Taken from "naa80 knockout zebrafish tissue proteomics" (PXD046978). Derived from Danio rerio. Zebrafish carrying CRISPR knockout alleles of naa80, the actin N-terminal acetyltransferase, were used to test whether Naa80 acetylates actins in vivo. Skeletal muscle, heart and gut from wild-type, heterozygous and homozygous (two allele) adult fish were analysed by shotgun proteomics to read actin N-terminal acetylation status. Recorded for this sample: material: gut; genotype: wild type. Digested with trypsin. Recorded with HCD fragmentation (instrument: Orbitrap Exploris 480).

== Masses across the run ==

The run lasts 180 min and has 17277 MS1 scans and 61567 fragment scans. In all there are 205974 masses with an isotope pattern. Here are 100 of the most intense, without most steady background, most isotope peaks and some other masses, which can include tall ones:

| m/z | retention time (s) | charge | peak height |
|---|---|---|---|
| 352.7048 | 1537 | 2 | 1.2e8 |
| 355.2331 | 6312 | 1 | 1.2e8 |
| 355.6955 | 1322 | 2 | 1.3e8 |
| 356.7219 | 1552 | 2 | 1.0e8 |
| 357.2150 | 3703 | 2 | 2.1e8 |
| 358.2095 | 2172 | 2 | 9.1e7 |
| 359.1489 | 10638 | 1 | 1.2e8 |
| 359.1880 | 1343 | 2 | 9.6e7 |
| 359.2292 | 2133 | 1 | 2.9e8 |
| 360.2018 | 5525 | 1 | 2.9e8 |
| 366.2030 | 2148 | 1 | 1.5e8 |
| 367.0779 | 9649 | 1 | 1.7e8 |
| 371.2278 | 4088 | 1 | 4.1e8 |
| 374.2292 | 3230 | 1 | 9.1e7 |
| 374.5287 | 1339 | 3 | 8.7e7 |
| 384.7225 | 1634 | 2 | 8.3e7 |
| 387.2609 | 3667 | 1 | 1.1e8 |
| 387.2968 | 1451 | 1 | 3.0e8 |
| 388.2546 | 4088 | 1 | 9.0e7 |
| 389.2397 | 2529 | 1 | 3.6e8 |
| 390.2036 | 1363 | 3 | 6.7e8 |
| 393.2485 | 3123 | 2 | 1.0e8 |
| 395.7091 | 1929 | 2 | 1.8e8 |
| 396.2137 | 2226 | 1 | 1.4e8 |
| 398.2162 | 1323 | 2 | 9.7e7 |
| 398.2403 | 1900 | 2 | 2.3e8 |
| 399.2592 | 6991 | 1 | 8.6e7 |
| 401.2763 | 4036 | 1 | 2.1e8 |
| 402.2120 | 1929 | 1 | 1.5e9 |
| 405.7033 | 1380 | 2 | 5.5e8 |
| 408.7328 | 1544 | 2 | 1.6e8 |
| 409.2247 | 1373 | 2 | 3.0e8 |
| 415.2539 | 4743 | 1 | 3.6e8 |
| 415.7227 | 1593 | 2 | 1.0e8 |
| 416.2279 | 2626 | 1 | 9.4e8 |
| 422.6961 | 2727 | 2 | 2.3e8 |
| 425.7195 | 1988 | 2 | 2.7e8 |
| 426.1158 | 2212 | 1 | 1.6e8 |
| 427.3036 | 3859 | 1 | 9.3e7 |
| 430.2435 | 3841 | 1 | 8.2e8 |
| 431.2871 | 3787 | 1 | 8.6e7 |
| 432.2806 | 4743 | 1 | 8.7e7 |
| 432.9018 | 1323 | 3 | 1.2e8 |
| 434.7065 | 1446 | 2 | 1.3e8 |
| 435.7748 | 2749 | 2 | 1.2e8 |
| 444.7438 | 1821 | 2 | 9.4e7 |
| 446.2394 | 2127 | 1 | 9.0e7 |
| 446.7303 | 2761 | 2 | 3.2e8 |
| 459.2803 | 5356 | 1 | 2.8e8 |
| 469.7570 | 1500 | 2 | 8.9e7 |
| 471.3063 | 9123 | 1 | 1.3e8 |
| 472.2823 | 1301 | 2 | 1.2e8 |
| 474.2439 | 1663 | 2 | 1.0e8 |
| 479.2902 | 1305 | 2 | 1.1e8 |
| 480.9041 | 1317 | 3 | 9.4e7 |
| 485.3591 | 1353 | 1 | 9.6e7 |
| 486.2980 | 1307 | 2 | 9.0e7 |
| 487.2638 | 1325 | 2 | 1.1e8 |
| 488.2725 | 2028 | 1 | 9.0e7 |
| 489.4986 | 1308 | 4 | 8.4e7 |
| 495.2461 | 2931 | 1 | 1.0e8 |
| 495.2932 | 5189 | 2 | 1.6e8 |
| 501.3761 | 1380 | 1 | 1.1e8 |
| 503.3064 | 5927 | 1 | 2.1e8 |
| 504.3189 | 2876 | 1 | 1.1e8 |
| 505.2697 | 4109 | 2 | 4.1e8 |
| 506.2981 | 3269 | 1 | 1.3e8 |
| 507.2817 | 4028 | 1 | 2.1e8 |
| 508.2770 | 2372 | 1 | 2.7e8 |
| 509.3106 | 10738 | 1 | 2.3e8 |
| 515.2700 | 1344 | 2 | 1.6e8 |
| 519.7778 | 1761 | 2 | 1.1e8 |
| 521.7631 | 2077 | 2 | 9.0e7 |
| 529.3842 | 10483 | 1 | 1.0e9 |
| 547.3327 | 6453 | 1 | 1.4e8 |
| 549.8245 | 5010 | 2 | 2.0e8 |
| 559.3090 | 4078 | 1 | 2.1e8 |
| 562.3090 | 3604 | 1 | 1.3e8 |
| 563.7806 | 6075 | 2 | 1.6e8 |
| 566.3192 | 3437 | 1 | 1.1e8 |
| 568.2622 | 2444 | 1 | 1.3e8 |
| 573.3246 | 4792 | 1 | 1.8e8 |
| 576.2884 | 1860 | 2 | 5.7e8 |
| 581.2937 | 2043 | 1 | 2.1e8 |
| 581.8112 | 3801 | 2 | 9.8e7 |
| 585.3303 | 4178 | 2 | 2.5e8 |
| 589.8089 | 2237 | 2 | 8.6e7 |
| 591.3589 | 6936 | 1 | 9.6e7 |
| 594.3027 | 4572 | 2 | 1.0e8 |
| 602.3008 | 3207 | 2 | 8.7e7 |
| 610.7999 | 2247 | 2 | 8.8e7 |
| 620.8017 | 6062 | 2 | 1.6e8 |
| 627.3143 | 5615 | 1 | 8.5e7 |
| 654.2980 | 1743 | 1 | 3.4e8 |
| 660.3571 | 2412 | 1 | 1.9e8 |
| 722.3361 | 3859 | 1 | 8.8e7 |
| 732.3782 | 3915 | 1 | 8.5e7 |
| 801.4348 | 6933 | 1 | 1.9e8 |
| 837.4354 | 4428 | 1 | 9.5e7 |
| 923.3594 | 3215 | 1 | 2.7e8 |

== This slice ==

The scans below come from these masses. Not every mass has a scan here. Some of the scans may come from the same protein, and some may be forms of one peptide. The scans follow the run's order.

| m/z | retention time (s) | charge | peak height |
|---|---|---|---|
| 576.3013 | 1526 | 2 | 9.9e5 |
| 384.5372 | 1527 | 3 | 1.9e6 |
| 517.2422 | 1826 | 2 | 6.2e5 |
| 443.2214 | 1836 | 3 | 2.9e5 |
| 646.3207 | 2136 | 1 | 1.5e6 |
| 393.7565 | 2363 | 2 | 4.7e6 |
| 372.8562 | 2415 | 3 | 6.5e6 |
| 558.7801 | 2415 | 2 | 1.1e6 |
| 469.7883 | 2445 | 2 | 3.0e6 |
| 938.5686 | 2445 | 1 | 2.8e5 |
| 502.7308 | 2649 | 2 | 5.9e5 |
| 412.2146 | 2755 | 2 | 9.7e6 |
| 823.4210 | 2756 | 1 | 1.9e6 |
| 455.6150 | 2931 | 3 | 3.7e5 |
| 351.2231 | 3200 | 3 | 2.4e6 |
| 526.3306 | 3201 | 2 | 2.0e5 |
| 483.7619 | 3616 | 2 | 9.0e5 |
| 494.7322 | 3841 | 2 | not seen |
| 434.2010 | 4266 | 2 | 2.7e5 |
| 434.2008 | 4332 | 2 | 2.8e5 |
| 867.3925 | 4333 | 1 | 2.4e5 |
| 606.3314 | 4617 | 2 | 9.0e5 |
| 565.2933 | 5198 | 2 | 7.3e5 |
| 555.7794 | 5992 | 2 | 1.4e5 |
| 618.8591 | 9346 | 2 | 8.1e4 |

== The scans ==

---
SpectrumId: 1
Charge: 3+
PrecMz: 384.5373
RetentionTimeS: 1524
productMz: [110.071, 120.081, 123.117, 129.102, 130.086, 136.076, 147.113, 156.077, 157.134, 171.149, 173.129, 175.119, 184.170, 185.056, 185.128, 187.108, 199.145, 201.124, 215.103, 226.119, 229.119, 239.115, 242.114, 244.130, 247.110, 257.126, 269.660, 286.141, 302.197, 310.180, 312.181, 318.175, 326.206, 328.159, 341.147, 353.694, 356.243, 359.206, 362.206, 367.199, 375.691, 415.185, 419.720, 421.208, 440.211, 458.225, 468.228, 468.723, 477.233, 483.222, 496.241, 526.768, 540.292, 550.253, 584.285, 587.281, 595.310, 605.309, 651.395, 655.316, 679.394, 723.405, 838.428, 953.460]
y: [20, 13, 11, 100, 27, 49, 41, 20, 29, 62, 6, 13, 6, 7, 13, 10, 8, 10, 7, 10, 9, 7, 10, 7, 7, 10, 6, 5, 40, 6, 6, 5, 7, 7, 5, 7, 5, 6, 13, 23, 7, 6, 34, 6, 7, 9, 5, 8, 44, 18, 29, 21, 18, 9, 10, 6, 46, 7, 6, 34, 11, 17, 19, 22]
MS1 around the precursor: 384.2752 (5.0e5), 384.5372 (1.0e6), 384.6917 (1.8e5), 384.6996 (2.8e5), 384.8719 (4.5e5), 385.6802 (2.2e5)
Ions assigned:
129.10 y1-H2O
130.09 y1-NH3
136.08 imm. Y
147.11 y1
171.15 a2
187.11 internal VD-CO
199.15 b2
201.12 internal VE-CO
215.10 internal VD
229.12 internal VE
244.13 internal DK
286.14 internal VEG
310.18 y2
353.69 y6-NH3(2+)
362.21 y6(2+)
367.20 y3
419.72 y7(2+)
458.23 internal VDDK
468.23 y8-H2O(2+)
468.72 y8-NH3(2+)
477.23 y8(2+)
496.24 y4
526.77 y9(2+)
595.31 y5
723.41 y6
838.43 y7
953.46 y8
Proposed sequence: VVDDKVEGYK [confident, 99%]

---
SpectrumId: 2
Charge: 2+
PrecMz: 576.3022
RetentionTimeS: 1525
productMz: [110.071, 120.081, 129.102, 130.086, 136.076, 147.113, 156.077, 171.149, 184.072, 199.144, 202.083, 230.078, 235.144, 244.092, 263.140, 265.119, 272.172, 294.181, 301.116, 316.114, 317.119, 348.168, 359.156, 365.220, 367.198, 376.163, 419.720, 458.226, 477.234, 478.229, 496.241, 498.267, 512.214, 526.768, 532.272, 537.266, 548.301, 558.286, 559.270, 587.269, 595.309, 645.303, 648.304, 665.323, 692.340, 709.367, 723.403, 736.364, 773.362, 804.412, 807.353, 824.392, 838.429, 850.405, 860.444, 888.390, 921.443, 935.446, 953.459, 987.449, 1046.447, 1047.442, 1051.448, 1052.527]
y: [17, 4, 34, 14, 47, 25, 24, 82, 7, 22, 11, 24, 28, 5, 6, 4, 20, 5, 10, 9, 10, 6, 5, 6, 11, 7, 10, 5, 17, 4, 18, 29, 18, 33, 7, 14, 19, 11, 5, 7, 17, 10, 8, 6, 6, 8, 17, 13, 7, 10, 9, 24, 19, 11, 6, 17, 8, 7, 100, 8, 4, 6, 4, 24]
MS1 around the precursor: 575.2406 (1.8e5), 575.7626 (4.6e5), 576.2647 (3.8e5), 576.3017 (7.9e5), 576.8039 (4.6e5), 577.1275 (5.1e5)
The same neutral mass as scan 1, in a different charge state and at about the same time. Recurring here: that scan's y4, y5, y6, y7, y7(2+), y8, y8(2+) and y9(2+).
Ions assigned:
129.10 y1-H2O
130.09 y1-NH3
136.08 imm. Y
147.11 y1
171.15 a2
199.14 b2
359.16 internal DDK
367.20 y3
419.72 y7(2+)
458.23 internal VDDK
477.23 y8(2+)
478.23 y4-H2O
496.24 y4
526.77 y9(2+)
595.31 y5
723.40 y6
838.43 y7
935.45 y8-H2O
953.46 y8
1052.53 y9
Proposed sequence: VVDDKVEGYK [confident, 99%]

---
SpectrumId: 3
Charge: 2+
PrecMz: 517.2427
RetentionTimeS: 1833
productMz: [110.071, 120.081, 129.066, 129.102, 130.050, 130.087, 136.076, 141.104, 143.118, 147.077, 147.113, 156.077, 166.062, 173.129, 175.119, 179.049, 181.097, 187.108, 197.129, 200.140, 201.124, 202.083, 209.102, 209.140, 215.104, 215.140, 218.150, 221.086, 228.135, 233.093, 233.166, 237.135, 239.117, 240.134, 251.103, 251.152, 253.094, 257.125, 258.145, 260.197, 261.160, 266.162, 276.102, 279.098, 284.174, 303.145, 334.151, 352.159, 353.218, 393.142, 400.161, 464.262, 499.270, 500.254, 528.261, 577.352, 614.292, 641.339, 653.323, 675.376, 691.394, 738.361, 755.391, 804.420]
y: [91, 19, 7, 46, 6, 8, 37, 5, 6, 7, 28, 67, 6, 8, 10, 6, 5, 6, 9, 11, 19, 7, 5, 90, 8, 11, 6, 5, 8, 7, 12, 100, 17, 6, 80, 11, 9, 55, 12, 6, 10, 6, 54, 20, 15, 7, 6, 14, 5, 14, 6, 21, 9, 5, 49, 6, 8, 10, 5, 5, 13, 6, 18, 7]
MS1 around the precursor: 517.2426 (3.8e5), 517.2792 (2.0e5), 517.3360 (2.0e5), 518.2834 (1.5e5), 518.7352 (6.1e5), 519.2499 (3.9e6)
Ions assigned:
110.07 imm. H
129.10 y1-H2O
130.09 y1-NH3
136.08 imm. Y
147.11 y1
251.10 a2
266.16 y2-H2O
279.10 b2
284.17 y2
393.14 b3
464.26 y4-CH4SO
528.26 y4
577.35 y5-CH4SO
641.34 y5
691.39 y6-CH4SO
738.36 y6-NH3
755.39 y6
Proposed sequence: DYNLPM[Oxidation]HK [confident, 99%]

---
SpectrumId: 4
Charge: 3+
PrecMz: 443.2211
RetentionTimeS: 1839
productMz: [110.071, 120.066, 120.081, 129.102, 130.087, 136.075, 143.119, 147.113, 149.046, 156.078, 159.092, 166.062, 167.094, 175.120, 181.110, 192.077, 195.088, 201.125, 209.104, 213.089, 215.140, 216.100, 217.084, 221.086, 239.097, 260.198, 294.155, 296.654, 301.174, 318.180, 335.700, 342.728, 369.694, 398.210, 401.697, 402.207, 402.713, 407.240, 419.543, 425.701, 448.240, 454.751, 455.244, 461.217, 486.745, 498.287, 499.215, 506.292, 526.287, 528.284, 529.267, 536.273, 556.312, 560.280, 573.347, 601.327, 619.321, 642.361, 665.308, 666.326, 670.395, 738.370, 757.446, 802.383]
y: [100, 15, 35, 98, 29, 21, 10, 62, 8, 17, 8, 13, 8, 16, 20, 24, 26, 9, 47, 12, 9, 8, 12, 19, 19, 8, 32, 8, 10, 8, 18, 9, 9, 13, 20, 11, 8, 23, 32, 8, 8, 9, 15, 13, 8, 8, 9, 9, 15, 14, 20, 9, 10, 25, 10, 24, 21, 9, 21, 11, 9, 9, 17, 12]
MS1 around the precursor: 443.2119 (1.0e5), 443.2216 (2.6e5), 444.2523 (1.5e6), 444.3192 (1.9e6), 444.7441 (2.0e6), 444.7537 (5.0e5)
Ions assigned:
110.07 imm. H
120.08 imm. F
129.10 y1-H2O
130.09 y1-NH3
147.11 y1
181.11 a2
209.10 b2
260.20 y2
369.69 y6-CH4SO(2+)
401.70 y6(2+)
407.24 y3
419.54 y10(3+)
454.75 y8-CH4SO(2+)
455.24 internal HFGI
461.22 b8(2+)
486.75 y8(2+)
498.29 a5
526.29 b5
528.28 y9-CH4SO(2+)
536.27 y4
560.28 y9(2+)
601.33 y5-CH4SO
665.31 y5
802.38 y6
Proposed sequence: AHFGIHEEM[Oxidation]LK [confident, 99%]

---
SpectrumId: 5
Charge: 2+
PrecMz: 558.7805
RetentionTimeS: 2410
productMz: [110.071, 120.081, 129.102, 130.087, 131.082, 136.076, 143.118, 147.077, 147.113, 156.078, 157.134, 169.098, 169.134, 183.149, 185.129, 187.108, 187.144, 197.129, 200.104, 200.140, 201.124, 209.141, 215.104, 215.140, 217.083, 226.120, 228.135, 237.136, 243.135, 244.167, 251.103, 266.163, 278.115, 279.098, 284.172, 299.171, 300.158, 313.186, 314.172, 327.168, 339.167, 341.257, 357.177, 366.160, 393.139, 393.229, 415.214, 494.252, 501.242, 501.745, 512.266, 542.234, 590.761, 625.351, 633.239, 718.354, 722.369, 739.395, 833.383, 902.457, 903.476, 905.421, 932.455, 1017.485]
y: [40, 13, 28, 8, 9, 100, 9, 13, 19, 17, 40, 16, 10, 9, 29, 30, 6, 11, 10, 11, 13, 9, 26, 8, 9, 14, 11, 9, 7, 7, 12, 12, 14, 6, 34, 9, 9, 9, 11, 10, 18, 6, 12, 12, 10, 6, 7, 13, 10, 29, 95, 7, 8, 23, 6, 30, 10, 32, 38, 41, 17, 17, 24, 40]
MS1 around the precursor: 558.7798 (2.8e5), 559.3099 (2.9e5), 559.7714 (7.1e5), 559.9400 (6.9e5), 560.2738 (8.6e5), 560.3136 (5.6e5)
Ions assigned:
110.07 imm. H
129.10 y1-H2O
130.09 y1-NH3
136.08 imm. Y
147.11 y1
187.11 a2
200.14 internal NL-CO
215.10 b2
228.14 internal NL
251.10 internal DY-CO
266.16 y2-H2O
278.12 internal YN
279.10 internal DY
284.17 y2
366.16 internal PMH
393.14 internal DYN
415.21 y3
494.25 y4-H2O
512.27 y4
625.35 y5
722.37 y6-NH3
739.40 y6
833.38 b7
902.46 y7
1017.49 y8
Proposed sequence: VDYNLPMHK [confident, 99%]

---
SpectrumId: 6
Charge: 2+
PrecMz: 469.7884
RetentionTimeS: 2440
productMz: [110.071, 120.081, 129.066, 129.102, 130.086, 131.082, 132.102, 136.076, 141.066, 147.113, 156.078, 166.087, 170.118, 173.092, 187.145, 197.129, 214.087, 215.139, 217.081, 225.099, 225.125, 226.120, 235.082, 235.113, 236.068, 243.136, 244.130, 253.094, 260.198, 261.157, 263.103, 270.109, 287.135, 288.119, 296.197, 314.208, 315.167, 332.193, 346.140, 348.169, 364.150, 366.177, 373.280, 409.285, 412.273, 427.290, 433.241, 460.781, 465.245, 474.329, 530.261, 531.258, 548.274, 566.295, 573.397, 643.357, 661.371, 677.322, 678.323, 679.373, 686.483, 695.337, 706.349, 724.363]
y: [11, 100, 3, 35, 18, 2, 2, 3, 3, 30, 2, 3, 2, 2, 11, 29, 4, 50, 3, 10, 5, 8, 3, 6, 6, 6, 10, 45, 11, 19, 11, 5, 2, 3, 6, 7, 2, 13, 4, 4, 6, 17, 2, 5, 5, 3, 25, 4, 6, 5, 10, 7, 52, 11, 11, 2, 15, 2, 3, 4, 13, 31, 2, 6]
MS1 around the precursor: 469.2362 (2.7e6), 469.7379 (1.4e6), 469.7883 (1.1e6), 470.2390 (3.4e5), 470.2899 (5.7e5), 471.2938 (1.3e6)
Ions assigned:
110.07 imm. H
129.10 y1-H2O
130.09 y1-NH3
147.11 y1
225.10 a2
235.08 b2-H2O
253.09 b2
260.20 y2
296.20 internal IVT-H2O
314.21 internal IVT
348.17 b3-H2O
366.18 b3
373.28 y3
412.27 y7(2+)
427.29 internal IVTI
460.78 prec-H2O(2+)
465.25 b4
474.33 y4
566.30 b5
573.40 y5
661.37 b6-H2O
679.37 b6
686.48 y6
Proposed sequence: DHIVTIIK [confident, 99%]

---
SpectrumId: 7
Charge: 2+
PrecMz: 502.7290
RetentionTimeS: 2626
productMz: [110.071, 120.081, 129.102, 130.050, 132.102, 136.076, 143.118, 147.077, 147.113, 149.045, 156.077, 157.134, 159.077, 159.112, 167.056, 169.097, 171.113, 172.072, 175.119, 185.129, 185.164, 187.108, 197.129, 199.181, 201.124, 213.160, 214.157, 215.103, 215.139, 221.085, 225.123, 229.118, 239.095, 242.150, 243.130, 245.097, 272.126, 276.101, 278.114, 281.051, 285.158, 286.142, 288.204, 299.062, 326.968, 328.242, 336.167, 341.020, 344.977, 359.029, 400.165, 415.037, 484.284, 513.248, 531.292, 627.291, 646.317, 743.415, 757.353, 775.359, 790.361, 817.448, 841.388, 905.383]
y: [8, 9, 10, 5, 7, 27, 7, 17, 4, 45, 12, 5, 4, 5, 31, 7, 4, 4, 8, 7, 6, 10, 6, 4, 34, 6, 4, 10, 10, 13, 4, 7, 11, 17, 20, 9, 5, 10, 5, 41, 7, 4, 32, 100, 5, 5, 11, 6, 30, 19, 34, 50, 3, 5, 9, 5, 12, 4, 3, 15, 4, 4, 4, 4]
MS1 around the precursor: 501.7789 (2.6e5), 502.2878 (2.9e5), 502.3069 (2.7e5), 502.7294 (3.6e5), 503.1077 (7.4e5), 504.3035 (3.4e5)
Compared with scan 5, the neutral mass is about 112.10 Da lighter. Shared peaks include scan 5's b2. Moved by the same mass: scan 5's y4 to 400.17 (y3 here), y5 to 513.25 (y4 here), y6 to 627.29 (y5 here), y7 to 790.36 (y6 here), y8 to 905.38 (y7 here).
Ions assigned:
110.07 imm. H
136.08 imm. Y
156.08 y1
187.11 a2
215.10 b2
336.17 y3-CH4SO
400.17 y3
513.25 y4
627.29 y5
790.36 y6
841.39 y7-CH4SO
905.38 y7
Proposed sequence: VDYNLPM[Oxidation]H [probable, 90%]

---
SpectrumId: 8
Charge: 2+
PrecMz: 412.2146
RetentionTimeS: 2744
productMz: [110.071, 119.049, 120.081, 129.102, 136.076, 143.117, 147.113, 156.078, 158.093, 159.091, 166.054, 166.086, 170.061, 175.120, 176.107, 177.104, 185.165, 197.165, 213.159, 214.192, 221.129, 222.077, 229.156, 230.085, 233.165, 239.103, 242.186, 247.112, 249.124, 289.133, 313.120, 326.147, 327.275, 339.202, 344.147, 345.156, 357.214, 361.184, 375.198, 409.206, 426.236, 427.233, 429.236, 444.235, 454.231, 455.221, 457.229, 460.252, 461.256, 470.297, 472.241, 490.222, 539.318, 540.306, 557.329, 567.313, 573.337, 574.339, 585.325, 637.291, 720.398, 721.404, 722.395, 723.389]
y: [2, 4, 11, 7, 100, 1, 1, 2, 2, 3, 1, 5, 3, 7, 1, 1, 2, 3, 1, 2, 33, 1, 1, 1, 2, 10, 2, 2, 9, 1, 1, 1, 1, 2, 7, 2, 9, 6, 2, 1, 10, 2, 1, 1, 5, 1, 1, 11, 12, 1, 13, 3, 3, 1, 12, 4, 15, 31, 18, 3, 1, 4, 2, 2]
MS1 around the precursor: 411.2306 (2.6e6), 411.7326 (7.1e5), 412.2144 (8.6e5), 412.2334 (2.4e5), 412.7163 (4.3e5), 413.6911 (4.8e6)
Ions assigned:
136.08 imm. Y
214.19 a2
239.10 y2
242.19 b2
339.20 b3-H2O
344.15 internal LDD
357.21 b3
454.23 b4-H2O
457.23 internal LDDL
472.24 b4
557.33 a5
567.31 b5-H2O
585.33 b5
Proposed sequence: KLDDLYG [probable, 85%]

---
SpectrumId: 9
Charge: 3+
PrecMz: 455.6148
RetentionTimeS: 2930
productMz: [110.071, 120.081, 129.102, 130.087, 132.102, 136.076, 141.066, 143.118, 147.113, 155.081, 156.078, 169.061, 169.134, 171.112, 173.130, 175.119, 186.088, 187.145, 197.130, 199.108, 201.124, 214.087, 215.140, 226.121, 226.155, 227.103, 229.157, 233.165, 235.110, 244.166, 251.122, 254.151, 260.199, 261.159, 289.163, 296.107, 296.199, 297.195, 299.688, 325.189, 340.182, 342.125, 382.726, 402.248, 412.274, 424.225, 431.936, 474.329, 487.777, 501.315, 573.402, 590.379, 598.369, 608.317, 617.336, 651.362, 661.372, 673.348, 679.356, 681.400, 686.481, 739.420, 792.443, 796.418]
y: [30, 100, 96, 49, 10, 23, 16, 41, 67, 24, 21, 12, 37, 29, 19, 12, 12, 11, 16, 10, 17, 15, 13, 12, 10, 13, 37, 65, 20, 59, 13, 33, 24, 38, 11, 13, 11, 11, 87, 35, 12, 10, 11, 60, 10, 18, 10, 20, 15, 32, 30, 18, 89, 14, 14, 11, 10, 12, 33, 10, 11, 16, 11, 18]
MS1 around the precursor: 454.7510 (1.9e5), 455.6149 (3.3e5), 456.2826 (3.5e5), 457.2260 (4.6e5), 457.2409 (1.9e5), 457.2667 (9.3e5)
Against scan 6, this peptide measures about 426.26 Da heavier. Shared peaks include that scan's y1, y2, y4, y5, y6 and y7(2+). Shifted by that mass: scan 6's b2 to 679.36 (b6 here), b3 to 792.44 (b7 here).
Ions assigned:
110.07 imm. H
129.10 y1-H2O
130.09 y1-NH3
147.11 y1
169.06 b2-NH3
186.09 b2
187.15 y3(2+)
229.16 y4-NH3(2+)
260.20 y2
340.18 b6(2+)
412.27 y7(2+)
431.94 y11(3+)
474.33 y4
487.78 b9-H2O(2+)
573.40 y5
590.38 y10(2+)
651.36 a6
679.36 b6
686.48 y6
792.44 b7
Proposed sequence: ANKLDHIVTIIK [confident, 99%]

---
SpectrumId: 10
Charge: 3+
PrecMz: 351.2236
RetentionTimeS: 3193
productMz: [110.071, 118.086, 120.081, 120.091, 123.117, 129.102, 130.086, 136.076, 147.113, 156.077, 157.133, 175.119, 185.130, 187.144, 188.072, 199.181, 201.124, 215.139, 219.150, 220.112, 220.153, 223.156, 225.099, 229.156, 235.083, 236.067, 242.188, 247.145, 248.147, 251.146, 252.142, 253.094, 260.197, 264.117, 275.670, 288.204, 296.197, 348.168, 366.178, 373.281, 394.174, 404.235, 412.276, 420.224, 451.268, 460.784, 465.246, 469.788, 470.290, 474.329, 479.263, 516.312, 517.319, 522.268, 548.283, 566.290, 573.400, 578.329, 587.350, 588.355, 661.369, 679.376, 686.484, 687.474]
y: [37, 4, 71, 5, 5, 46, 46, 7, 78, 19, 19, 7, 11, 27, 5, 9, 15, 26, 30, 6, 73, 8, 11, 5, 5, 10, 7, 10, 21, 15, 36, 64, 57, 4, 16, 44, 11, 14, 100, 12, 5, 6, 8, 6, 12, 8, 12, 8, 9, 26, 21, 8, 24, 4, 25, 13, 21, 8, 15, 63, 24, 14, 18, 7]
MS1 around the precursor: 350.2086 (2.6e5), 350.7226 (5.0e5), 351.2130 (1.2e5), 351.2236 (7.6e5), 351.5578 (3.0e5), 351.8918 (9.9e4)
Against scan 6, this peptide measures about 113.09 Da heavier. Shared peaks include that scan's y1, y2, y3, y4, y5, y6 and y7(2+). Shifted by that mass: that scan's b2 to 366.18 (b3 here), b3 to 479.26 (b4 here), b4 to 578.33 (b5 here), b5 to 679.38 (b6 here).
Ions assigned:
110.07 imm. H
129.10 y1-H2O
130.09 y1-NH3
147.11 y1
187.14 y3(2+)
201.12 a2
215.14 internal TI
225.10 internal DH-CO
229.16 y4-NH3(2+)
242.19 y2-H2O
253.09 internal DH
260.20 y2
348.17 b3-H2O
366.18 b3
373.28 y3
412.28 y7(2+)
451.27 a4
460.78 y8-H2O(2+)
465.25 internal DHIV
469.79 y8(2+)
470.29 y8(2+) M+1
474.33 y4
479.26 b4
573.40 y5
578.33 b5
661.37 b6-H2O
679.38 b6
686.48 y6
Proposed sequence: LDHIVTIIK [confident, 99%]

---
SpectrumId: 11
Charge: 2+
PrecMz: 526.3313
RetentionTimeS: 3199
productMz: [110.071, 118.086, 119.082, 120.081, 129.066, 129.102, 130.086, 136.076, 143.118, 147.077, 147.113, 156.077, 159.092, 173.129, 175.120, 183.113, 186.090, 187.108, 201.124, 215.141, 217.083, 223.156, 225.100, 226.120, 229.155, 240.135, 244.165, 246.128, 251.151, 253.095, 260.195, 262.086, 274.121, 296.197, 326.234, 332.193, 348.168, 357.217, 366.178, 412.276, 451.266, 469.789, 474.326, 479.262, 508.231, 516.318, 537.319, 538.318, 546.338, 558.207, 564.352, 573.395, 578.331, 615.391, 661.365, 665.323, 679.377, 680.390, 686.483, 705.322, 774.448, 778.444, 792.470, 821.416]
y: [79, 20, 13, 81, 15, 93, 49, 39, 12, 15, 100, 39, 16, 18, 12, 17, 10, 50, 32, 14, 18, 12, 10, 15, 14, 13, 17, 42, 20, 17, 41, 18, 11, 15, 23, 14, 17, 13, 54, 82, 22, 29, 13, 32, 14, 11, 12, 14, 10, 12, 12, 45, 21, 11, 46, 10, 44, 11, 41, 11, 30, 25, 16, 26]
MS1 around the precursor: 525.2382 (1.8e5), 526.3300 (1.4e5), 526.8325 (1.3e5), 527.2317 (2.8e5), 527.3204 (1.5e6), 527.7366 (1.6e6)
Same neutral mass as scan 10, in a different charge state and at about the same time. Shared peaks include that scan's b6, y1, y2, y4, y5, y6, y7(2+) and y8(2+).
Ions assigned:
110.07 imm. H
129.10 y1-H2O
130.09 y1-NH3
147.11 y1
201.12 a2
215.14 internal TI
223.16 internal HI-CO
225.10 internal DH-CO
229.16 y4-NH3(2+)
240.14 b4(2+)
251.15 internal HI
253.10 internal DH
260.20 y2
348.17 b3-H2O
366.18 b3
412.28 y7(2+)
451.27 a4
469.79 y8(2+)
474.33 y4
479.26 b4
573.40 y5
578.33 b5
661.37 b6-H2O
679.38 b6
686.48 y6
774.45 b7-H2O
792.47 b7
Proposed sequence: LDHIVTIIK [confident, 99%]

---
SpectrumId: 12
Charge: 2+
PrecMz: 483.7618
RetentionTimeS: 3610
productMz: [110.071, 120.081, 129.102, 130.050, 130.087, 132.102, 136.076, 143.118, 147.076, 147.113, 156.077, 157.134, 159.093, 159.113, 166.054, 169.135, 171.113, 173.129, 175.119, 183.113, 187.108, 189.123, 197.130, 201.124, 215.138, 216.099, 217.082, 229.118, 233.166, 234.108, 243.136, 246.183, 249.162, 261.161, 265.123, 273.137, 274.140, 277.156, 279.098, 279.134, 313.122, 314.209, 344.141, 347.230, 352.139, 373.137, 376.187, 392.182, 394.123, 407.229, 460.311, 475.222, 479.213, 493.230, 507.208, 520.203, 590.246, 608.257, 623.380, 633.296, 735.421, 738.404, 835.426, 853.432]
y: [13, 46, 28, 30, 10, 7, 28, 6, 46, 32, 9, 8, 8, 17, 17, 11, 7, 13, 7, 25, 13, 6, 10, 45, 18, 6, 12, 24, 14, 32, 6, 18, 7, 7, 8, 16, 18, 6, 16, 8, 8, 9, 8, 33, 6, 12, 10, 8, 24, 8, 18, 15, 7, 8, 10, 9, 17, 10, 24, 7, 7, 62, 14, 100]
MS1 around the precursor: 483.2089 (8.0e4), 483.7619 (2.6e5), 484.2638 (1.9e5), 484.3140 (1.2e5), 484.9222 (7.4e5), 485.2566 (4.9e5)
Ions assigned:
129.10 y1-H2O
130.09 y1-NH3
136.08 imm. Y
147.11 y1
201.12 a2
229.12 b2
246.18 y2
314.21 internal LTV
344.14 b3
347.23 y3
392.18 internal DYL
394.12 internal DDY
460.31 y4
479.21 a4
493.23 internal DYLT
507.21 b4
623.38 y5
738.40 y6
835.43 y7-H2O
853.43 y7
Proposed sequence: LDDYLTVK [confident, 99%]

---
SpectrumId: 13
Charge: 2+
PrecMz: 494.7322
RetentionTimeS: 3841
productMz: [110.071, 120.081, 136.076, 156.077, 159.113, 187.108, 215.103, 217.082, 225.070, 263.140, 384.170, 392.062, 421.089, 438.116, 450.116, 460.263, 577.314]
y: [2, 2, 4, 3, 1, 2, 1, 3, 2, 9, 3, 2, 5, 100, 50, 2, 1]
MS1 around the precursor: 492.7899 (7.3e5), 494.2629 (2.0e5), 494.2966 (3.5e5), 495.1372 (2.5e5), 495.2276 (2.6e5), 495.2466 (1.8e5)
Ions assigned:
110.07 imm. H
136.08 imm. Y
156.08 y1
187.11 a2
215.10 b2
384.17 y3
Proposed sequence: VDYNLPMH [possible, 45%]

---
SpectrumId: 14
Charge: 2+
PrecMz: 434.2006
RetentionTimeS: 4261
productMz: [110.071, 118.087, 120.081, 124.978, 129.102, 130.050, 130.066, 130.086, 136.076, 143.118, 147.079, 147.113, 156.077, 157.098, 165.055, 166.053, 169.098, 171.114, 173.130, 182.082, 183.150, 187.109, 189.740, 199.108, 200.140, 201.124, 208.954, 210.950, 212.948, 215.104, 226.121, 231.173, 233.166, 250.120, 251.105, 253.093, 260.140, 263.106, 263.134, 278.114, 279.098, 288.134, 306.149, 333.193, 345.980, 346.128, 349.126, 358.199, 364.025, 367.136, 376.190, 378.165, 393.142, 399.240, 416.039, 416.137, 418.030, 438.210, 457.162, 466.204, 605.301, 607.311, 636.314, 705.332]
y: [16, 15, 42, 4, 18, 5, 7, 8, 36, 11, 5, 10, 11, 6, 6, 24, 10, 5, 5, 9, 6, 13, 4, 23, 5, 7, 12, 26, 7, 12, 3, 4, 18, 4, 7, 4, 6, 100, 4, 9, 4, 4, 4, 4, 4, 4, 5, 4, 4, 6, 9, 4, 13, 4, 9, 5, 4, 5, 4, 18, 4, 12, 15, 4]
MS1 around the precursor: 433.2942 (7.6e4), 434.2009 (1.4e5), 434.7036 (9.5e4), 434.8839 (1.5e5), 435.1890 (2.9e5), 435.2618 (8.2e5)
Against scan 7, this peptide measures about 137.06 Da lighter. Shared peaks include that scan's b2. Shifted by that mass: scan 7's y3 to 263.11 (y2 here), y4 to 376.19 (y3 here).
Ions assigned:
136.08 imm. Y
166.05 y1
187.11 a2
199.11 y2-CH4SO
215.10 b2
263.11 y2
376.19 y3
378.17 b3
393.14 internal DYN
605.30 b5
Proposed sequence: VDYNLPM[Oxidation] [confident, 98%]

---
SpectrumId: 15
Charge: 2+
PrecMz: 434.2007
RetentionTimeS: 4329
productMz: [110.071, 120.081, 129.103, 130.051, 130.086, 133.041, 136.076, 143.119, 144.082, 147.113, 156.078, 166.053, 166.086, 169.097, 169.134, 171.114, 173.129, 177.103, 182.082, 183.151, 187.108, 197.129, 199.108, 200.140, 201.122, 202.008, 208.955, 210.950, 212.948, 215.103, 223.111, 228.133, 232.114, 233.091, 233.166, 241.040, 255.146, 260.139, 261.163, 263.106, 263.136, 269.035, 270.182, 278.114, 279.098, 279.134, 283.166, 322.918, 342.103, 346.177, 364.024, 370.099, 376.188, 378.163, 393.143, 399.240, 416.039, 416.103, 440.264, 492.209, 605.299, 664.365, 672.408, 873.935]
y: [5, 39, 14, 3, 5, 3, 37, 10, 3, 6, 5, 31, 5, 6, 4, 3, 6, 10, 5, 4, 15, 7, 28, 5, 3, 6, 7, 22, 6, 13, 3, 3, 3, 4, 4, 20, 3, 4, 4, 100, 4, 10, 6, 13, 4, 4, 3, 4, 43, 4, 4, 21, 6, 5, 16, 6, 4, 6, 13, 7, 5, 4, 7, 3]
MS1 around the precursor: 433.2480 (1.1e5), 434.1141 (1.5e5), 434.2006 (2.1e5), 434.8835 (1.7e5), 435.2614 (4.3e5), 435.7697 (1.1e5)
The same precursor as scan 14. Recurring here: scan 14's b2, b3, b5, y1, y2 and y3.
Ions assigned:
136.08 imm. Y
166.05 y1
187.11 a2
199.11 y2-CH4SO
215.10 b2
263.11 y2
376.19 y3
378.16 b3
393.14 internal DYN
492.21 b4
605.30 b5
Proposed sequence: VDYNLPM[Oxidation] [confident, 98%]

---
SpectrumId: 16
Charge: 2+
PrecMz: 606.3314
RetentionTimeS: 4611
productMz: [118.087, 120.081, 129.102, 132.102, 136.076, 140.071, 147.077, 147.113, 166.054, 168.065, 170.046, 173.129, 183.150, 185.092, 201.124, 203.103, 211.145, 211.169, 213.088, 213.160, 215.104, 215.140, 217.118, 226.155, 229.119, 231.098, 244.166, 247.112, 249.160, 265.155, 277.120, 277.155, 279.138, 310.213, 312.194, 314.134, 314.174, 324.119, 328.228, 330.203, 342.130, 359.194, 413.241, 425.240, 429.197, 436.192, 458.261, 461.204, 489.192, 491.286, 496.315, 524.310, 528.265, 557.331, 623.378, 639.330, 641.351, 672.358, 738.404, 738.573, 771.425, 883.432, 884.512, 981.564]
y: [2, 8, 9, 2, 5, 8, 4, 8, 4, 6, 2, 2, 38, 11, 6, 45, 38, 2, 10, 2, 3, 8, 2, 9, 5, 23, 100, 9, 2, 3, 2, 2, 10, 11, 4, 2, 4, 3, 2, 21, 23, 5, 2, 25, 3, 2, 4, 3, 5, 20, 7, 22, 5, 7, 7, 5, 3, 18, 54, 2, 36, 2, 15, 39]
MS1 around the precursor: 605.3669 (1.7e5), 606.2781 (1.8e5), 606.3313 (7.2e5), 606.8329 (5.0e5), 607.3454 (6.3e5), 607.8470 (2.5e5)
Ions assigned:
129.10 y1-H2O
147.11 y1
183.15 internal PL-CO
203.10 a2
211.15 internal PL
213.09 b2-H2O
213.16 internal LV
215.10 internal VD
226.16 y2-H2O
231.10 b2
244.17 y2
310.21 internal PLV
314.17 internal VDV
359.19 y3
413.24 internal VDVV
425.24 internal PLVD
429.20 internal DVVD
458.26 y4
491.29 y9(2+)
524.31 internal PLVDV
557.33 y5
623.38 internal PLVDVV
672.36 y6
771.43 y7
884.51 y8
981.56 y9
Proposed sequence: TEPLVDVVDPK [confident, 99%]

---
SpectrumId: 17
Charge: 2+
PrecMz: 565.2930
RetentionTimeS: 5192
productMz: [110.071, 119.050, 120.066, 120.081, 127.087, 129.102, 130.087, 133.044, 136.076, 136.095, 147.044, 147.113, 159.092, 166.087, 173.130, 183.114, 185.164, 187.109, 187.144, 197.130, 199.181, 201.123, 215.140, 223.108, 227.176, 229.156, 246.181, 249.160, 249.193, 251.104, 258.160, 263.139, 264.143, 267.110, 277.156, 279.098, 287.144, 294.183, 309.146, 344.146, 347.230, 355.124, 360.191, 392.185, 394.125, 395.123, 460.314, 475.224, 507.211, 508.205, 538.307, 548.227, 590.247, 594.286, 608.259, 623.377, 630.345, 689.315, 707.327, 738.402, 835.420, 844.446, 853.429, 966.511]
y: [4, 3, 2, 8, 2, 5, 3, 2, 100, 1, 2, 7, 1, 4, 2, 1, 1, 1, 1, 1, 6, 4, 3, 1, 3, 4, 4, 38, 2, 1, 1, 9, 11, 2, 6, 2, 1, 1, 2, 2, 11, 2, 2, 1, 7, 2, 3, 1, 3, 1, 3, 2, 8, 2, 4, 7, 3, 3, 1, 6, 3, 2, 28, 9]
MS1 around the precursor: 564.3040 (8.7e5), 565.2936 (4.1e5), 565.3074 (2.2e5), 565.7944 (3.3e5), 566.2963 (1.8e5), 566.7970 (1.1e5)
Relative to scan 12, this peptide measures about 163.06 Da heavier. Recurring here: that scan's y1, y2, y3, y4, y5, y6 and y7. Moved by the same mass: scan 12's b2 to 392.19 (b3 here), b3 to 507.21 (b4 here).
Ions assigned:
129.10 y1-H2O
130.09 y1-NH3
136.08 imm. Y
147.11 y1
173.13 internal TV-CO
183.11 internal TV-H2O
187.14 internal LT-CO
197.13 internal LT-H2O
201.12 internal TV
215.14 internal LT
229.16 y2-NH3
246.18 y2
249.16 a2
251.10 internal DY-CO
277.16 b2
279.10 internal DY
344.15 internal LDD
347.23 y3
392.19 b3
394.13 internal DDY
460.31 y4
507.21 b4
623.38 y5
738.40 y6
835.42 y7-H2O
853.43 y7
966.51 y8
Proposed sequence: YLDDYLTVK [confident, 99%]

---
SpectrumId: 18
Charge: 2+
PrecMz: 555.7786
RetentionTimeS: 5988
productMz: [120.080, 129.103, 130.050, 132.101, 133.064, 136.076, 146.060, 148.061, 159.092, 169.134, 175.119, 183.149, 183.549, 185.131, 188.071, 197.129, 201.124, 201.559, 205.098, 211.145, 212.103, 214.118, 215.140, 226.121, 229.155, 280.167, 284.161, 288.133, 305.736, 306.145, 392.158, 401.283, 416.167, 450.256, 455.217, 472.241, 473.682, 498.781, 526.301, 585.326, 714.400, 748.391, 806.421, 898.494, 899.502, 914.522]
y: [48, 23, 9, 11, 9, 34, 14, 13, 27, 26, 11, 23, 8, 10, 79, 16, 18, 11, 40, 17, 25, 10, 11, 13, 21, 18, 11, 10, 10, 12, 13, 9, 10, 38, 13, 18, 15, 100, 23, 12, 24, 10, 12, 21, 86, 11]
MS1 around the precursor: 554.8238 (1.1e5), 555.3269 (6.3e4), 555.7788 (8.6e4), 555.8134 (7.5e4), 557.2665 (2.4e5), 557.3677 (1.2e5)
Ions assigned:
136.08 imm. Y
159.09 imm. W
205.10 y1
284.16 b5-H2O(2+)
288.13 y2-H2O
306.15 y2
455.22 b4-NH3
472.24 b4
585.33 b5
748.39 b6
Proposed sequence: KLDDLYGTW [confident, 99%]

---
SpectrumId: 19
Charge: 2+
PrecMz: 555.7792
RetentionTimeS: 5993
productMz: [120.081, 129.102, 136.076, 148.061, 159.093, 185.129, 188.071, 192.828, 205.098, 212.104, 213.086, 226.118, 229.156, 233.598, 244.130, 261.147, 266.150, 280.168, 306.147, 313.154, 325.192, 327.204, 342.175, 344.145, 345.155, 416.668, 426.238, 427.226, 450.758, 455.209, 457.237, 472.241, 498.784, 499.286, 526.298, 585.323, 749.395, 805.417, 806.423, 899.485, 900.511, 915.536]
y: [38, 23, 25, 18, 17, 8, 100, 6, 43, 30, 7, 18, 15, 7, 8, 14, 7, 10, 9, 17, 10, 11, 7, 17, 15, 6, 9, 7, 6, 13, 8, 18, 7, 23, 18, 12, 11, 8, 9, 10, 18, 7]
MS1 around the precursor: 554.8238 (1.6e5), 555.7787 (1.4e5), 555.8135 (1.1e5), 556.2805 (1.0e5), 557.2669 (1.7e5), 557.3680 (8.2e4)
The same precursor as scan 18 and at about the same time. Recurring here: scan 18's b4, b5, y1 and y2.
Ions assigned:
136.08 imm. Y
159.09 imm. W
205.10 y1
306.15 y2
344.15 internal LDD
345.16 y3-H2O
455.21 b4-NH3
472.24 b4
585.32 b5
805.42 b7
Proposed sequence: KLDDLYGTW [confident, 98%]

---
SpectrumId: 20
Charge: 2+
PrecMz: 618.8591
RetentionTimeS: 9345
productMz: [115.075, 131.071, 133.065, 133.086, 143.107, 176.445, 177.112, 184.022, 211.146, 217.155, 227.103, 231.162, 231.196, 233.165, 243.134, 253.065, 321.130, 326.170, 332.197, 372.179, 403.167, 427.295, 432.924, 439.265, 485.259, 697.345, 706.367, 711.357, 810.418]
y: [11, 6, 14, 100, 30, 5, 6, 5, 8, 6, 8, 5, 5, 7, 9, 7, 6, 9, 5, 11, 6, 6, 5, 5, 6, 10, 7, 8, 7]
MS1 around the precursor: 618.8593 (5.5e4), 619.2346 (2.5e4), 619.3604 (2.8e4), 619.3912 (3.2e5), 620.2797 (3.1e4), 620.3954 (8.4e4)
Ions assigned:
217.16 y2
243.13 b2
372.18 b3
427.30 y4
485.26 b4
711.36 b6
810.42 b7
Proposed sequence: IEEIPEVPLVV [confident, 99%]

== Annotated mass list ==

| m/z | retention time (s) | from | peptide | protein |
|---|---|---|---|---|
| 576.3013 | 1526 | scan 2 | VVDDKVEGYK | rpl4 |
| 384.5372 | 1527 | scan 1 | VVDDKVEGYK | rpl4 |
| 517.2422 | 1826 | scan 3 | DYNLPM[Oxidation]HK | rpl4 |
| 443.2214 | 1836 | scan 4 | AHFGIHEEM[Oxidation]LK | prmt1 |
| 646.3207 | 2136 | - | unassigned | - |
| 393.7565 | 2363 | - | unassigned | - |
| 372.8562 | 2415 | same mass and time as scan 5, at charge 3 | VDYNLPMHK | rpl4 |
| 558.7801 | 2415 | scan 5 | VDYNLPMHK | rpl4 |
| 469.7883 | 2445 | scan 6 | DHIVTIIK | prmt1 |
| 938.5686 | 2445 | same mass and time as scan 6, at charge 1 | DHIVTIIK | prmt1 |
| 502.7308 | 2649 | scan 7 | VDYNLPM[Oxidation]H | rpl4 |
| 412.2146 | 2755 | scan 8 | KLDDLYG | rpl4 |
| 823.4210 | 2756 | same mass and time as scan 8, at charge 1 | KLDDLYG | rpl4 |
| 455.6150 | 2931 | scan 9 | ANKLDHIVTIIK | prmt1 |
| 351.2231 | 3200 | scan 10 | LDHIVTIIK | prmt1 |
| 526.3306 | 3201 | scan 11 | LDHIVTIIK | prmt1 |
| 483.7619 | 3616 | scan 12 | LDDYLTVK | prmt1 |
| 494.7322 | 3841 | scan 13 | VDYNLPMH (only a guess) | rpl4, if the peptide is right |
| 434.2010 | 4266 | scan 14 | VDYNLPM[Oxidation] | rpl4 |
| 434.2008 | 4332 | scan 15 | VDYNLPM[Oxidation] | rpl4 |
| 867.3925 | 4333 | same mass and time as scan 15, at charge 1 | VDYNLPM[Oxidation] | rpl4 |
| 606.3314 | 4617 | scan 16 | TEPLVDVVDPK | prmt1 |
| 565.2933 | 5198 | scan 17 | YLDDYLTVK | prmt1 |
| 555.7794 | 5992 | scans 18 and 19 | KLDDLYGTW | rpl4 |
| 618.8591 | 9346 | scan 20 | IEEIPEVPLVV | rpl4 |

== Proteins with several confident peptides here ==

- Scans 1, 2, 3, 5, 7, 8, 14, 15, 18, 19 and 20: 8 peptides of Ribosomal protein L4 (rpl4, Q7ZW95). These scans cover residues 144-162, 259-267 and 275-283 of its 375 residues. Scan 13 may belong here too.
- Scans 4, 6, 9, 10, 11, 12, 16 and 17: 7 peptides of type I protein arginine methyltransferase (prmt1, F1R3J9). These scans cover residues 35-45, 109-120, 210-220 and 295-303 of its 348 residues.